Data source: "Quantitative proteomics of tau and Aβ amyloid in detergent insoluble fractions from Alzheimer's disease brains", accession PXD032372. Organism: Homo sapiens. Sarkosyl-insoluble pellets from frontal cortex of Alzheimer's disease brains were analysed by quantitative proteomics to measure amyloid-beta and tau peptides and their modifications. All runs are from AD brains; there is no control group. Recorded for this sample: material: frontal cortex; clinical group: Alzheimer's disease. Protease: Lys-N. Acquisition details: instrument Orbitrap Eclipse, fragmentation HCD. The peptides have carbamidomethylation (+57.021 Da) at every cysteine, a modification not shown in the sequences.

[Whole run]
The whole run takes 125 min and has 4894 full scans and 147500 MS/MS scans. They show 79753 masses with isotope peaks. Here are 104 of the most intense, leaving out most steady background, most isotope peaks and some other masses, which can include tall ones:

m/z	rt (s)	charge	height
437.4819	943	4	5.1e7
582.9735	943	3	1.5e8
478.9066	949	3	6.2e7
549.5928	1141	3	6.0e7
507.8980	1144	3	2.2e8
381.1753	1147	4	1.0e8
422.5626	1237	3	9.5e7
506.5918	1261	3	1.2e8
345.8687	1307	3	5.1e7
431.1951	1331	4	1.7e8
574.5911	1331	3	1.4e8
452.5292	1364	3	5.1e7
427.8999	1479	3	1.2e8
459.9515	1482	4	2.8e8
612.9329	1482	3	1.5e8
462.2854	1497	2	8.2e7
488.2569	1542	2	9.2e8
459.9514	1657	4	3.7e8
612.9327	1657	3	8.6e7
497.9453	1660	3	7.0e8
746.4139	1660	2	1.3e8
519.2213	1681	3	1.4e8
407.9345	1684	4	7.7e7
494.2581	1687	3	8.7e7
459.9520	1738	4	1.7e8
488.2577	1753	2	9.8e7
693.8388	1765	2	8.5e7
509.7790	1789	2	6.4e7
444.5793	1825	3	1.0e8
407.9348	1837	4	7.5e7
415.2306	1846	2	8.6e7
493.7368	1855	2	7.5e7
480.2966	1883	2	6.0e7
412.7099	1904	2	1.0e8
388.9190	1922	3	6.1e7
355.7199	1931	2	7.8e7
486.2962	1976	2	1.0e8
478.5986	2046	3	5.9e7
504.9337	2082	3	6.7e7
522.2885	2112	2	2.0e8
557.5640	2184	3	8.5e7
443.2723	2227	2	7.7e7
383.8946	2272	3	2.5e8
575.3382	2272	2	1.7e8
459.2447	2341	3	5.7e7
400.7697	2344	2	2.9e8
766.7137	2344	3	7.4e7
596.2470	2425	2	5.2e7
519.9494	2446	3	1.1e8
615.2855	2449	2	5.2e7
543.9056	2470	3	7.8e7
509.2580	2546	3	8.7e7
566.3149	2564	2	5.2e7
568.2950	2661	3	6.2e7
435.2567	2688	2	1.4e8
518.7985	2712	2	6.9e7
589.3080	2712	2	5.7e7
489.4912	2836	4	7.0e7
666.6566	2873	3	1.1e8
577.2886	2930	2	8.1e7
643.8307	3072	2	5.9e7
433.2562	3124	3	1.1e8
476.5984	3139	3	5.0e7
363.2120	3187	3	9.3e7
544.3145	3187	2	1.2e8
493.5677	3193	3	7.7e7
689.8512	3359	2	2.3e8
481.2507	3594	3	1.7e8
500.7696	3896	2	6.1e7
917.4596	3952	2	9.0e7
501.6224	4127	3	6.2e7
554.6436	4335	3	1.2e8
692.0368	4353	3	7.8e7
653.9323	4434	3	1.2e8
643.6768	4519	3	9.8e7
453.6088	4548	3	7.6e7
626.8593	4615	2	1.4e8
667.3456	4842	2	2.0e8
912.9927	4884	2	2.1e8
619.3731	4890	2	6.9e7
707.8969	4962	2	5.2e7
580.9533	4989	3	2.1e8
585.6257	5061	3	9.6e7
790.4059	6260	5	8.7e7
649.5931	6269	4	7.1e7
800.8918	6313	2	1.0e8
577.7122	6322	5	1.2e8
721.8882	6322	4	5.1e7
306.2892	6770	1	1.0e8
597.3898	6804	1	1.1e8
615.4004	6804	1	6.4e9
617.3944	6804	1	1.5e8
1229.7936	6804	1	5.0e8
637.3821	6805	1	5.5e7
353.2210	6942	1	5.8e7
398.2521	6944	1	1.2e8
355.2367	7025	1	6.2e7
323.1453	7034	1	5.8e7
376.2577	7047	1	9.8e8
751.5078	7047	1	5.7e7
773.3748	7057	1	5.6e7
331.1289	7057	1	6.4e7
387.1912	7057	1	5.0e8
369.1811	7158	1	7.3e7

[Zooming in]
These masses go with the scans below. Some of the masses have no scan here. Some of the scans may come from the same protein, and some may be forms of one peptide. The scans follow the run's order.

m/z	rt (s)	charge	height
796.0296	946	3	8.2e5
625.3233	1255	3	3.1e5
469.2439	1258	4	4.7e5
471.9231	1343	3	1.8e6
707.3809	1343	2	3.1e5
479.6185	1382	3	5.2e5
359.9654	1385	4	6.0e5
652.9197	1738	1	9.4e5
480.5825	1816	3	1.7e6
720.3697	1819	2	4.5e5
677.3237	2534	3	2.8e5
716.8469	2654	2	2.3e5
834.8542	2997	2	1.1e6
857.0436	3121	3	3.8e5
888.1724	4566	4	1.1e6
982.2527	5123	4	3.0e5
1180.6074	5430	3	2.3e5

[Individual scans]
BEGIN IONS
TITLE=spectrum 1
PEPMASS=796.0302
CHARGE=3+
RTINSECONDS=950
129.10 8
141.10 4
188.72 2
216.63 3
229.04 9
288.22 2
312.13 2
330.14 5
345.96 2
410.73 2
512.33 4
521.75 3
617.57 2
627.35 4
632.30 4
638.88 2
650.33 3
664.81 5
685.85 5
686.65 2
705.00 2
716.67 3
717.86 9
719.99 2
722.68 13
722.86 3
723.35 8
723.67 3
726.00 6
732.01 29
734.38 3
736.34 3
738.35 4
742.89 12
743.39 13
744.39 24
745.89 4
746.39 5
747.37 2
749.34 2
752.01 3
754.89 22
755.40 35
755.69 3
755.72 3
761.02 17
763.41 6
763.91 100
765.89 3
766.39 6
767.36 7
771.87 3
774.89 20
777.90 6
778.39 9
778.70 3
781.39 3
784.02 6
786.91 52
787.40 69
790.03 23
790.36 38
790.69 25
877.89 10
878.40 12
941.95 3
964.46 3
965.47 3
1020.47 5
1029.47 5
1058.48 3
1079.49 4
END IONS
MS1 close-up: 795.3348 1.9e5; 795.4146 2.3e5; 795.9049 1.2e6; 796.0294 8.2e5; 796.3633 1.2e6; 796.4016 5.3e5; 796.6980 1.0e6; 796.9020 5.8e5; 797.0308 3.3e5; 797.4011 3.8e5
Shortlist:
1. KAEGEREEEGRAEAPDKSSHSS - 0.90
Protein: Microtubule-associated protein 1A (MAP1A, P78559)
Peak identities: 312.13 y3-H2O | 330.14 y3 | 632.30 y6 | 664.81 y13++ | 686.65 y19+++ | 736.34 b13++ | 771.87 b14++ | 790.03 p-H2O+++ | 790.36 p-NH3+++ | 877.89 b16++ | 878.40 b16++ 13C | 941.95 b17++ | 1020.47 b19-NH3++ | 1029.47 y19++ | 1058.48 b9

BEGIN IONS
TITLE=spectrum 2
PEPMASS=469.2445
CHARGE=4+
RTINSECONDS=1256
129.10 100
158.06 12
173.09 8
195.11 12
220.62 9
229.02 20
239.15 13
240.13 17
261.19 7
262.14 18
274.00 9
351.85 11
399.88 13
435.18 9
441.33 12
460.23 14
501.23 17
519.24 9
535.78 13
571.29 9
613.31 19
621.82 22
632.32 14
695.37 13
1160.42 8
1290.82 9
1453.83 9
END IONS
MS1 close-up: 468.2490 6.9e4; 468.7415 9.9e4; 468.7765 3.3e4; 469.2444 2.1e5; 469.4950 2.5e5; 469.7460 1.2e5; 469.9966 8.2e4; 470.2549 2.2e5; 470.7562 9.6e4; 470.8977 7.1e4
Shortlist:
1. KGRDLEQKDTALEQKD - 0.90
Protein: Microtubule-associated protein 1A (MAP1A, P78559)
Peak identities: 220.62 b4-NH3++ | 262.14 y2 | 501.23 y4-H2O | 519.24 y4 | 613.31 b11-NH3++ | 621.82 b11++ | 632.32 y5

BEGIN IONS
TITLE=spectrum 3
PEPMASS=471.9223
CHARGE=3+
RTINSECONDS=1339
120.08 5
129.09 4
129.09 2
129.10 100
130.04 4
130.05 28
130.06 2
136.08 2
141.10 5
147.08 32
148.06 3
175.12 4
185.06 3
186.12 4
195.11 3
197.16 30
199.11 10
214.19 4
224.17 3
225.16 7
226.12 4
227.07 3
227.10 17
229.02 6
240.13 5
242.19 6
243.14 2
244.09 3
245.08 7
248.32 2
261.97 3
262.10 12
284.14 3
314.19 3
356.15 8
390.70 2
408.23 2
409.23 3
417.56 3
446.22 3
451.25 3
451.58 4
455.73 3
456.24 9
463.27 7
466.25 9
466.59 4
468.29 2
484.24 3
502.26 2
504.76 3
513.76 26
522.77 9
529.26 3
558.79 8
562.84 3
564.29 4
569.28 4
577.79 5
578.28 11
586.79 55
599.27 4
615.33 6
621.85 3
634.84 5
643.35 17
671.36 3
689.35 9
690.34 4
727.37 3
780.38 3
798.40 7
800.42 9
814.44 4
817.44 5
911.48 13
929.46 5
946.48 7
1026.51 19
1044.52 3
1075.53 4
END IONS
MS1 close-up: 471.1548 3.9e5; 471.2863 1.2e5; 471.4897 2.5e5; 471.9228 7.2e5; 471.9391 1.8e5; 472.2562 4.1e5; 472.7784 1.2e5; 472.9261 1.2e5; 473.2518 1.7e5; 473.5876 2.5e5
Shortlist:
1. KIPEEKDKALDQ - 0.99
Protein: Microtubule-associated protein 1A (MAP1A, P78559)
Peak identities: 130.05 y1-NH3 | 147.08 y1 | 214.19 a2 | 224.17 b2-H2O | 225.16 b2-NH3 | 242.19 b2 | 244.09 y2-H2O | 245.08 y2-NH3 | 262.10 y2 | 356.15 int. PEE | 409.23 y7++ | 446.22 y4 | 451.25 b4-NH3 | 466.25 p-NH3+++ | 468.29 b4 | 484.24 int. PEEK | 529.26 y9-H2O++ | 577.79 y10-H2O++ | 578.28 y10-NH3++ | 586.79 y10++ | 689.35 y6 | 800.42 y7-NH3 | 817.44 y7 | 929.46 y8-NH3 | 946.48 y8 | 1075.53 y9

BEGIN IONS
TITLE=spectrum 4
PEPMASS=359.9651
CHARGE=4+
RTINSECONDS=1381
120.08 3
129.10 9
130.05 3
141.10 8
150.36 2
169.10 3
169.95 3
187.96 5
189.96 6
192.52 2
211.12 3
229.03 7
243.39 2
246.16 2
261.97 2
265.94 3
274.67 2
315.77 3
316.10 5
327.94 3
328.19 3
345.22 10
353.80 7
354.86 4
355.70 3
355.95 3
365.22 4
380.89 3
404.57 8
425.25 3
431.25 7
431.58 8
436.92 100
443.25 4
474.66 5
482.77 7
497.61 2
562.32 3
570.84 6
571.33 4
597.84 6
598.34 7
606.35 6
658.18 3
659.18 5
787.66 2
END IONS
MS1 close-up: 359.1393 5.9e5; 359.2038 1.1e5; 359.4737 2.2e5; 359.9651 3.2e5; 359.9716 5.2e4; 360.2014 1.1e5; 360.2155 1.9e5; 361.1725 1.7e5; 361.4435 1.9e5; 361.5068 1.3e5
Shortlist:
1. KPASPARRLDLRG - 0.90
Protein: Microtubule-associated protein 1A (MAP1A, P78559)
Peak identities: 141.10 int. PA-CO | 169.10 int. PA | 327.94 y12++++ | 328.19 y3-NH3 | 345.22 y3 | 365.22 y6++ | 380.89 y10+++ | 404.57 y11+++ | 436.92 y12+++ | 562.32 y10-NH3++ | 570.84 y10++ | 597.84 y11-NH3++ | 598.34 y11-NH3++ 13C | 606.35 y11++

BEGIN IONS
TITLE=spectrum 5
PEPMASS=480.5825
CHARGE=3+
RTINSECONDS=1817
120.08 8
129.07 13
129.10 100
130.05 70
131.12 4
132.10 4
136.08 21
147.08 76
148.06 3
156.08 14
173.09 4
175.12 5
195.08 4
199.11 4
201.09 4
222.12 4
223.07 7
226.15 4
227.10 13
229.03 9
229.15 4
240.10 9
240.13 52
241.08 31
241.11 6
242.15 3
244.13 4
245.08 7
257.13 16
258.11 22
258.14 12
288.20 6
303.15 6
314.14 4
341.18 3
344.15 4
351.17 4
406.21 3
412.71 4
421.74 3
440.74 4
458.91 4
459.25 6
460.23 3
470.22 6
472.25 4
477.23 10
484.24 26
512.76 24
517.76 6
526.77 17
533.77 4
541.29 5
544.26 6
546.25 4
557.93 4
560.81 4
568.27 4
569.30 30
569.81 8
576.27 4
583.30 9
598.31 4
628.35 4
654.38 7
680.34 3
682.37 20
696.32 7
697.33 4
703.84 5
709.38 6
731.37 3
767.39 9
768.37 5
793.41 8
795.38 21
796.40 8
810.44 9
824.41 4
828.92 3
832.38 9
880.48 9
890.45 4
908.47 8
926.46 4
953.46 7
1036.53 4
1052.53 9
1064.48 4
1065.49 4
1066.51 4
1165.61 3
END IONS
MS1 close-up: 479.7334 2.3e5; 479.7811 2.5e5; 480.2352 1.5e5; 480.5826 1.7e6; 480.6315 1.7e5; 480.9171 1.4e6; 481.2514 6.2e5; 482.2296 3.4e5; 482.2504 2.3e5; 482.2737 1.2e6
Shortlist:
1. KEPEPKDEVLQQ - 0.99
Protein: Microtubule-associated protein 1A (MAP1A, P78559)
Peak identities: 129.07 y1-H2O | 130.05 y1-NH3 | 147.08 y1 | 240.13 b2-H2O | 241.11 b2-NH3 | 257.13 y2-H2O | 258.11 y2-NH3 | 258.14 b2 | 341.18 int. PKD | 344.15 int. DEV | 412.71 b7++ | 470.22 int. EPKD | 477.23 b8++ | 484.24 b4 | 517.76 b9-H2O++ | 526.77 b9++ | 583.30 b10++ | 598.31 y5-H2O | 682.37 int. PKDEVL | 696.32 int. PEPKDE | 709.38 b6 | 824.41 b7 | 953.46 b8 | 1052.53 b9 | 1165.61 b10

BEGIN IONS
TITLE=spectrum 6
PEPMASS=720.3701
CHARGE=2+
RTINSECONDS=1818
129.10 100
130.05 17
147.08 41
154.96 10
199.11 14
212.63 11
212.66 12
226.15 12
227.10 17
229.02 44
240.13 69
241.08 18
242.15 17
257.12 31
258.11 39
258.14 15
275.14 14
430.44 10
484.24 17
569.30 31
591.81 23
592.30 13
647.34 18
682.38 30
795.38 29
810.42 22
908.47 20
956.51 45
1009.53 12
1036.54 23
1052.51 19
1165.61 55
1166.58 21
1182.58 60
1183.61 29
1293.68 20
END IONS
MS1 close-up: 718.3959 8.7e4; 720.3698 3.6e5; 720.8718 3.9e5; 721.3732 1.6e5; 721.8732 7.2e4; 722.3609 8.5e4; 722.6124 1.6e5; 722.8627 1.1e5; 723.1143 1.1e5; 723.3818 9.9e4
The same neutral mass as scan 5, at another charge and at about the same time. The peaks in common include that scan's b2, b4, b9, b10 and y1.
Shortlist:
1. KEPEPKDEVLQQ - 0.90
Protein: Microtubule-associated protein 1A (MAP1A, P78559)
Peak identities: 130.05 y1-NH3 | 147.08 y1 | 199.11 int. EP-CO | 226.15 int. PK | 227.10 int. EP | 240.13 b2-H2O | 242.15 int. LQ | 257.12 y2-H2O | 258.11 y2-NH3 | 258.14 b2 | 275.14 y2 | 484.24 b4 | 591.81 y10++ | 647.34 b11++ | 682.38 int. PKDEVL | 956.51 y8 | 1052.51 b9 | 1165.61 b10 | 1182.58 y10 | 1293.68 b11

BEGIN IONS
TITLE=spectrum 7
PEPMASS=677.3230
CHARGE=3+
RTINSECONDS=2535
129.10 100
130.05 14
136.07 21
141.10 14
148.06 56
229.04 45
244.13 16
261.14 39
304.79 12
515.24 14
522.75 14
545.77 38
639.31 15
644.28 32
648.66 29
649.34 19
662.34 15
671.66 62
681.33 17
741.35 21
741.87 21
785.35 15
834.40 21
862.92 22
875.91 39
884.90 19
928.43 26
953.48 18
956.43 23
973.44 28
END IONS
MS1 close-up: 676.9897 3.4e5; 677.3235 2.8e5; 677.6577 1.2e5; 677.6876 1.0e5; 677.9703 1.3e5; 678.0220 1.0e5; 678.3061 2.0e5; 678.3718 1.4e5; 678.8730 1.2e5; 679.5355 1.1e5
Shortlist:
1. KEDAAEETVKPGPEEGTLE isolated at M+1 - 0.90
Protein: Microtubule-associated protein 1A (MAP1A, P78559)
Peak identities: 130.05 y1-H2O | 148.06 y1 | 261.14 y2 | 515.24 b5 | 644.28 b6 | 741.35 b14++ | 834.40 b16++ | 875.91 b17-H2O++ | 884.90 b17++ | 928.43 y9 | 956.43 b9-NH3 | 973.44 b9

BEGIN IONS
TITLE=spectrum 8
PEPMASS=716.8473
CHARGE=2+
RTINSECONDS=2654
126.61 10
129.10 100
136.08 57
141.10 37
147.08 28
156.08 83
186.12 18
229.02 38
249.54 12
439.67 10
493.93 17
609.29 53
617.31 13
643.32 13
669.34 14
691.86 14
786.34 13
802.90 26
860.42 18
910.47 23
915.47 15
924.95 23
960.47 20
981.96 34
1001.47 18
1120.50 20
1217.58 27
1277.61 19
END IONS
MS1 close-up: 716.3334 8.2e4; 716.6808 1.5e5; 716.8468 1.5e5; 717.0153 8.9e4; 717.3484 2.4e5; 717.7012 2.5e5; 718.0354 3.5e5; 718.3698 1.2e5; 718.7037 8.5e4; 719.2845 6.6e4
Shortlist:
1. KSPCGLTEQYLH - 0.99
Protein: Microtubule-associated protein 1A (MAP1A, P78559)
Peak identities: 136.08 Y immonium | 156.08 y1 | 609.29 y10++ | 643.32 b6 | 960.47 y8 | 1001.47 b9 | 1120.50 y9 | 1277.61 b11

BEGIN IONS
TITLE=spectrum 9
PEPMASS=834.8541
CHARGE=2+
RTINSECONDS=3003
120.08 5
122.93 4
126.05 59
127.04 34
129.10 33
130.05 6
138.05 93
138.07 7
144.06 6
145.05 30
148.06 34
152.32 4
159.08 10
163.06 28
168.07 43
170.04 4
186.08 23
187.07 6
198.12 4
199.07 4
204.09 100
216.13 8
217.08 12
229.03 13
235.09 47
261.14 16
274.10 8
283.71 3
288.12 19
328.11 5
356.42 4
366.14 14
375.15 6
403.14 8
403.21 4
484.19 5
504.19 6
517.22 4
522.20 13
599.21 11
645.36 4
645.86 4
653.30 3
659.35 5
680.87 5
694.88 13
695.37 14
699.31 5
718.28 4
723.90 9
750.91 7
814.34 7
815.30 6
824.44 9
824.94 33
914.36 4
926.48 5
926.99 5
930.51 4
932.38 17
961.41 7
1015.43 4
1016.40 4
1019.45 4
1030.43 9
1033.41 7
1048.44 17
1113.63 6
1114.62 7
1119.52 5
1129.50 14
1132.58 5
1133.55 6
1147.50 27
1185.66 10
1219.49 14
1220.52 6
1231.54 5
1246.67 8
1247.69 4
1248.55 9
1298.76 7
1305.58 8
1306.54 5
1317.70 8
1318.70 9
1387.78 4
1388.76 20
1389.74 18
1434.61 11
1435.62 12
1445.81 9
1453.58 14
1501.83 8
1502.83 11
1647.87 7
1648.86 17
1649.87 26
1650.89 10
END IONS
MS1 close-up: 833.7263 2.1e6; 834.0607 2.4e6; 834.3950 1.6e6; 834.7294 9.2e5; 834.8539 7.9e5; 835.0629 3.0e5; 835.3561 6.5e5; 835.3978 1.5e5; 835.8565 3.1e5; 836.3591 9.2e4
Shortlist:
1. KSPPCEDFSVTGESE - 0.99
Protein: Microtubule-associated protein 1A (MAP1A, P78559)
Peak identities: 120.08 F immonium | 130.05 y1-H2O | 148.06 y1 | 198.12 b2-H2O | 216.13 b2 | 217.08 y2-H2O | 235.09 y2 | 274.10 int. GES | 288.12 int. TGE | 375.15 int. TGES | 403.14 y4-H2O | 484.19 int. PPCE | 504.19 y5-H2O | 522.20 y5 | 599.21 int. PPCED | 653.30 b12++ | 699.31 b6 | 814.34 b7 | 961.41 b8 | 1030.43 b9-H2O | 1048.44 b9 | 1119.52 a10 | 1129.50 b10-H2O | 1147.50 b10 | 1231.54 b11-NH3 | 1248.55 b11 | 1305.58 b12 | 1434.61 b13 | 1435.62 b13 13C | 1453.58 y13

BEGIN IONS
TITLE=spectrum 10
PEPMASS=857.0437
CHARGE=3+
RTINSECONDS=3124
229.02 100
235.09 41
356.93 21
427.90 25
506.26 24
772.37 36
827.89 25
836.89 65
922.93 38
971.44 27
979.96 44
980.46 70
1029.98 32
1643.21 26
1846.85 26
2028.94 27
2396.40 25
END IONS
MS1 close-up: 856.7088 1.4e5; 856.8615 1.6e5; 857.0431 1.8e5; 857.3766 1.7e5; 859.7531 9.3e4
Shortlist:
1. KGLSGERAVEEEEEETANVEM(ox)SE isolated at M+1 - 0.45
2. KGLSGERAVEEEEEETAN(deam)VEM(ox)SE - 0.15
3. another sequence or form - 0.40
A deamidated peptide is hard to tell from a heavier isotope of the unmodified one.
Protein: Microtubule-associated protein 1A (MAP1A, P78559), if the peptide is right
Peak identities, taking the likeliest candidate: 235.09 y2 | 772.37 b14++ | 827.89 b15-H2O++ | 836.89 b15++ | 922.93 b17++ | 971.44 b18-NH3++ | 979.96 b18++ | 980.46 b18++ 13C

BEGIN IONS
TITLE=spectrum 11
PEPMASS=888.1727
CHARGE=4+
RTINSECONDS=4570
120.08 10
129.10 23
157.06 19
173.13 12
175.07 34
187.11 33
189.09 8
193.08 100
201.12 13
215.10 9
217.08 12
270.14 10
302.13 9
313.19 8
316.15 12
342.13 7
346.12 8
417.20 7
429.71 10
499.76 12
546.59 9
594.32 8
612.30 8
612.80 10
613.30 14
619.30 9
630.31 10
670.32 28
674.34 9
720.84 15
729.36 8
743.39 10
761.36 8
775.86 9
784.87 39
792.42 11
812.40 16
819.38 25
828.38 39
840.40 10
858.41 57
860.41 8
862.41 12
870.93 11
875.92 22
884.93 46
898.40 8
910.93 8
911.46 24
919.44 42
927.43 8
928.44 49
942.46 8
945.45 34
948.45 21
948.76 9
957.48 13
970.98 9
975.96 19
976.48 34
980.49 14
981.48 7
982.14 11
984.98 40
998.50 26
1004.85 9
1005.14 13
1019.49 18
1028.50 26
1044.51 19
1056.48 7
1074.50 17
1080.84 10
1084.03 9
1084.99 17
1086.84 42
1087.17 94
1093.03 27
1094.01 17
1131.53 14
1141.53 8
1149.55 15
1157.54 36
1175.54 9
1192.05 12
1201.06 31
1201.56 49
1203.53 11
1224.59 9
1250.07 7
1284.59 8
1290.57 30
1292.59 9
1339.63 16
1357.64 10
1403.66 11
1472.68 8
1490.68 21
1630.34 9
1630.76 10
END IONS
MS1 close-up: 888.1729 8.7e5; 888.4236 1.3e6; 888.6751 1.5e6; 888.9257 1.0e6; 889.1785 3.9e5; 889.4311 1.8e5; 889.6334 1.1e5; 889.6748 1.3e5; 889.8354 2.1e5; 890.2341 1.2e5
Shortlist:
1. KDRWPEVSPEDTQSLSLSEESPSKETSLDVSS - 0.99
Protein: Microtubule-associated protein 1A (MAP1A, P78559)
Peak identities: 173.13 int. SL-CO | 175.07 y2-H2O | 187.11 int. VS | 189.09 int. TS | 193.08 y2 | 201.12 int. SL | 215.10 int. DV | 217.08 int. DT | 302.13 int. DVS | 313.19 int. PSK | 316.15 int. EVS | 342.13 int. PED | 346.12 int. EDT | 417.20 int. SLSE | 499.76 b8++ | 612.80 b10++ | 613.30 b10++ 13C | 619.30 b16+++ | 630.31 int. PSKETS | 670.32 b11++ | 720.84 b12++ | 775.86 b13-H2O++ | 784.87 b13++ | 812.40 b6 | 828.38 b14++ | 862.41 b23+++ | 875.92 b15-H2O++ | 884.93 b15++ | 911.46 b7 | 919.44 b16-H2O++ | 928.44 b16++ | 948.45 y9-NH3 | 976.48 b17-NH3++ | 980.49 b8-H2O | 981.48 b8-NH3 | 984.98 b17++ | 998.50 b8 | 1019.49 b18-H2O++ | 1028.50 b18++ | 1086.84 b29+++ | 1087.17 b29+++ 13C | 1093.03 b19++ | 1149.55 y11 | 1157.54 b20++ | 1192.05 b21-H2O++ | 1201.06 b21++ | 1201.56 b21++ 13C | 1224.59 b10 | 1284.59 b23-NH3++ | 1339.63 b11

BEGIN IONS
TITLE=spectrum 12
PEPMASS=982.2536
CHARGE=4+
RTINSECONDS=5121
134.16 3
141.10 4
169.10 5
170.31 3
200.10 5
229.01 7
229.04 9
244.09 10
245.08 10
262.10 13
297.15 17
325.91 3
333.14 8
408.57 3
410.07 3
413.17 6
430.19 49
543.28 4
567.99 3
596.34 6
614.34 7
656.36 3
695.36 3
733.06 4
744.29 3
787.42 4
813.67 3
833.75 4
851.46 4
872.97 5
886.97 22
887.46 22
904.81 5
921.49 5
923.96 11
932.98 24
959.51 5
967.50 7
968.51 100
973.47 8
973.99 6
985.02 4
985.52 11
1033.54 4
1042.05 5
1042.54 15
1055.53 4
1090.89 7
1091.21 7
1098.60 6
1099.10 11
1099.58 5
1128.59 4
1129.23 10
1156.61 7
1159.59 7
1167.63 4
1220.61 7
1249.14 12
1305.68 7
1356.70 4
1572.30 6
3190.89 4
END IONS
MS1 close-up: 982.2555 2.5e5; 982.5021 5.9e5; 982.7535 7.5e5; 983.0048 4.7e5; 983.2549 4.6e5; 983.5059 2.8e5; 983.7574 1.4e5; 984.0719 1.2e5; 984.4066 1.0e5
Shortlist:
1. KEEKVPPPRSPQAQEAPVNIDEGLTGCTIQLLPAQD - 0.90
Protein: Microtubule-associated protein 1A (MAP1A, P78559)
Peak identities: 244.09 y2-H2O | 245.08 y2-NH3 | 262.10 y2 | 297.15 int. PQA | 333.14 y3 | 413.17 y4-NH3 | 430.19 y4 | 543.28 y5 | 596.34 b5-H2O | 614.34 b5 | 656.36 y6 | 851.46 b15++ | 886.97 b16++ | 985.02 b18++ | 1033.54 b19-NH3++ | 1042.05 b19++ | 1090.89 b30+++ | 1098.60 b20++ | 1099.10 b20++ 13C | 1128.59 b31+++ | 1220.61 b22++ | 1249.14 b23++ | 1305.68 b24++ | 1356.70 b12-NH3

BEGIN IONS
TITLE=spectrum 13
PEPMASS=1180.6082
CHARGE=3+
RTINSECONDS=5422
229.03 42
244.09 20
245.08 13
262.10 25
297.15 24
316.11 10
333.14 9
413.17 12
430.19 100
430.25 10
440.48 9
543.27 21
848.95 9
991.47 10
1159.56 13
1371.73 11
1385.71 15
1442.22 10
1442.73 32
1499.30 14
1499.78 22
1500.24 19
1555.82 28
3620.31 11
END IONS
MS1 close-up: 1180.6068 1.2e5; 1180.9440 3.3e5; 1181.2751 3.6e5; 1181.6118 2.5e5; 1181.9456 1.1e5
Compared with scan 12, the neutral mass is about 386.18 Da lighter. The peaks in common include that scan's y2, y3, y4 and y5. Moved by the same mass, divided by the ion's charge: scan 12's b19++ to 848.95 (b16++ here).
Shortlist:
1. KVPPPRSPQAQEAPVNIDEGLTGCTIQLLPAQD - 0.60
2. another sequence or form - 0.40
Protein: Microtubule-associated protein 1A (MAP1A, P78559), if the peptide is right
Peak identities: 244.09 y2-H2O | 245.08 y2-NH3 | 262.10 y2 | 297.15 int. PQA | 316.11 y3-NH3 | 333.14 y3 | 413.17 y4-NH3 | 430.19 y4 | 543.27 y5 | 848.95 b16++ | 1442.73 b27++ | 1499.30 b28++ | 1555.82 b29++

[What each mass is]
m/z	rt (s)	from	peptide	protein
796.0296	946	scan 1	KAEGEREEEGRAEAPDKSSHSS	MAP1A
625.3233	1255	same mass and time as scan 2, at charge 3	KGRDLEQKDTALEQKD	MAP1A
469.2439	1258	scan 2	KGRDLEQKDTALEQKD	MAP1A
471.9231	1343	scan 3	KIPEEKDKALDQ	MAP1A
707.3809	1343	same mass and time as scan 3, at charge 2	KIPEEKDKALDQ	MAP1A
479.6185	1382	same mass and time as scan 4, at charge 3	KPASPARRLDLRG	MAP1A
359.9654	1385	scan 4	KPASPARRLDLRG	MAP1A
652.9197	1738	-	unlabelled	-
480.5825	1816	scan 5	KEPEPKDEVLQQ	MAP1A
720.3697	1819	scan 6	KEPEPKDEVLQQ	MAP1A
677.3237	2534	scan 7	KEDAAEETVKPGPEEGTLE isolated at M+1	MAP1A
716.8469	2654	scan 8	KSPCGLTEQYLH	MAP1A
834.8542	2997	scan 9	KSPPCEDFSVTGESE	MAP1A
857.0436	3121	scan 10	KGLSGERAVEEEEEETANVEM(ox)SE isolated at M+1 (only a guess)	MAP1A, if the peptide is right
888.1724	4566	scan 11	KDRWPEVSPEDTQSLSLSEESPSKETSLDVSS	MAP1A
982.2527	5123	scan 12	KEEKVPPPRSPQAQEAPVNIDEGLTGCTIQLLPAQD	MAP1A
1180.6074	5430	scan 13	KVPPPRSPQAQEAPVNIDEGLTGCTIQLLPAQD (uncertain)	MAP1A, if the peptide is right

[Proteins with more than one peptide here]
- Scans 1, 2, 3, 4, 5, 6, 7, 8, 9, 11 and 12: 10 peptides of Microtubule-associated protein 1A (MAP1A, P78559). These scans cover residues 908-922, 1041-1095, 1171-1214, 1358-1369, 1411-1426, 1490-1501, 1911-1932 and 2614-2626 of its 2803 residues. Scans 10 and 13 may belong here too.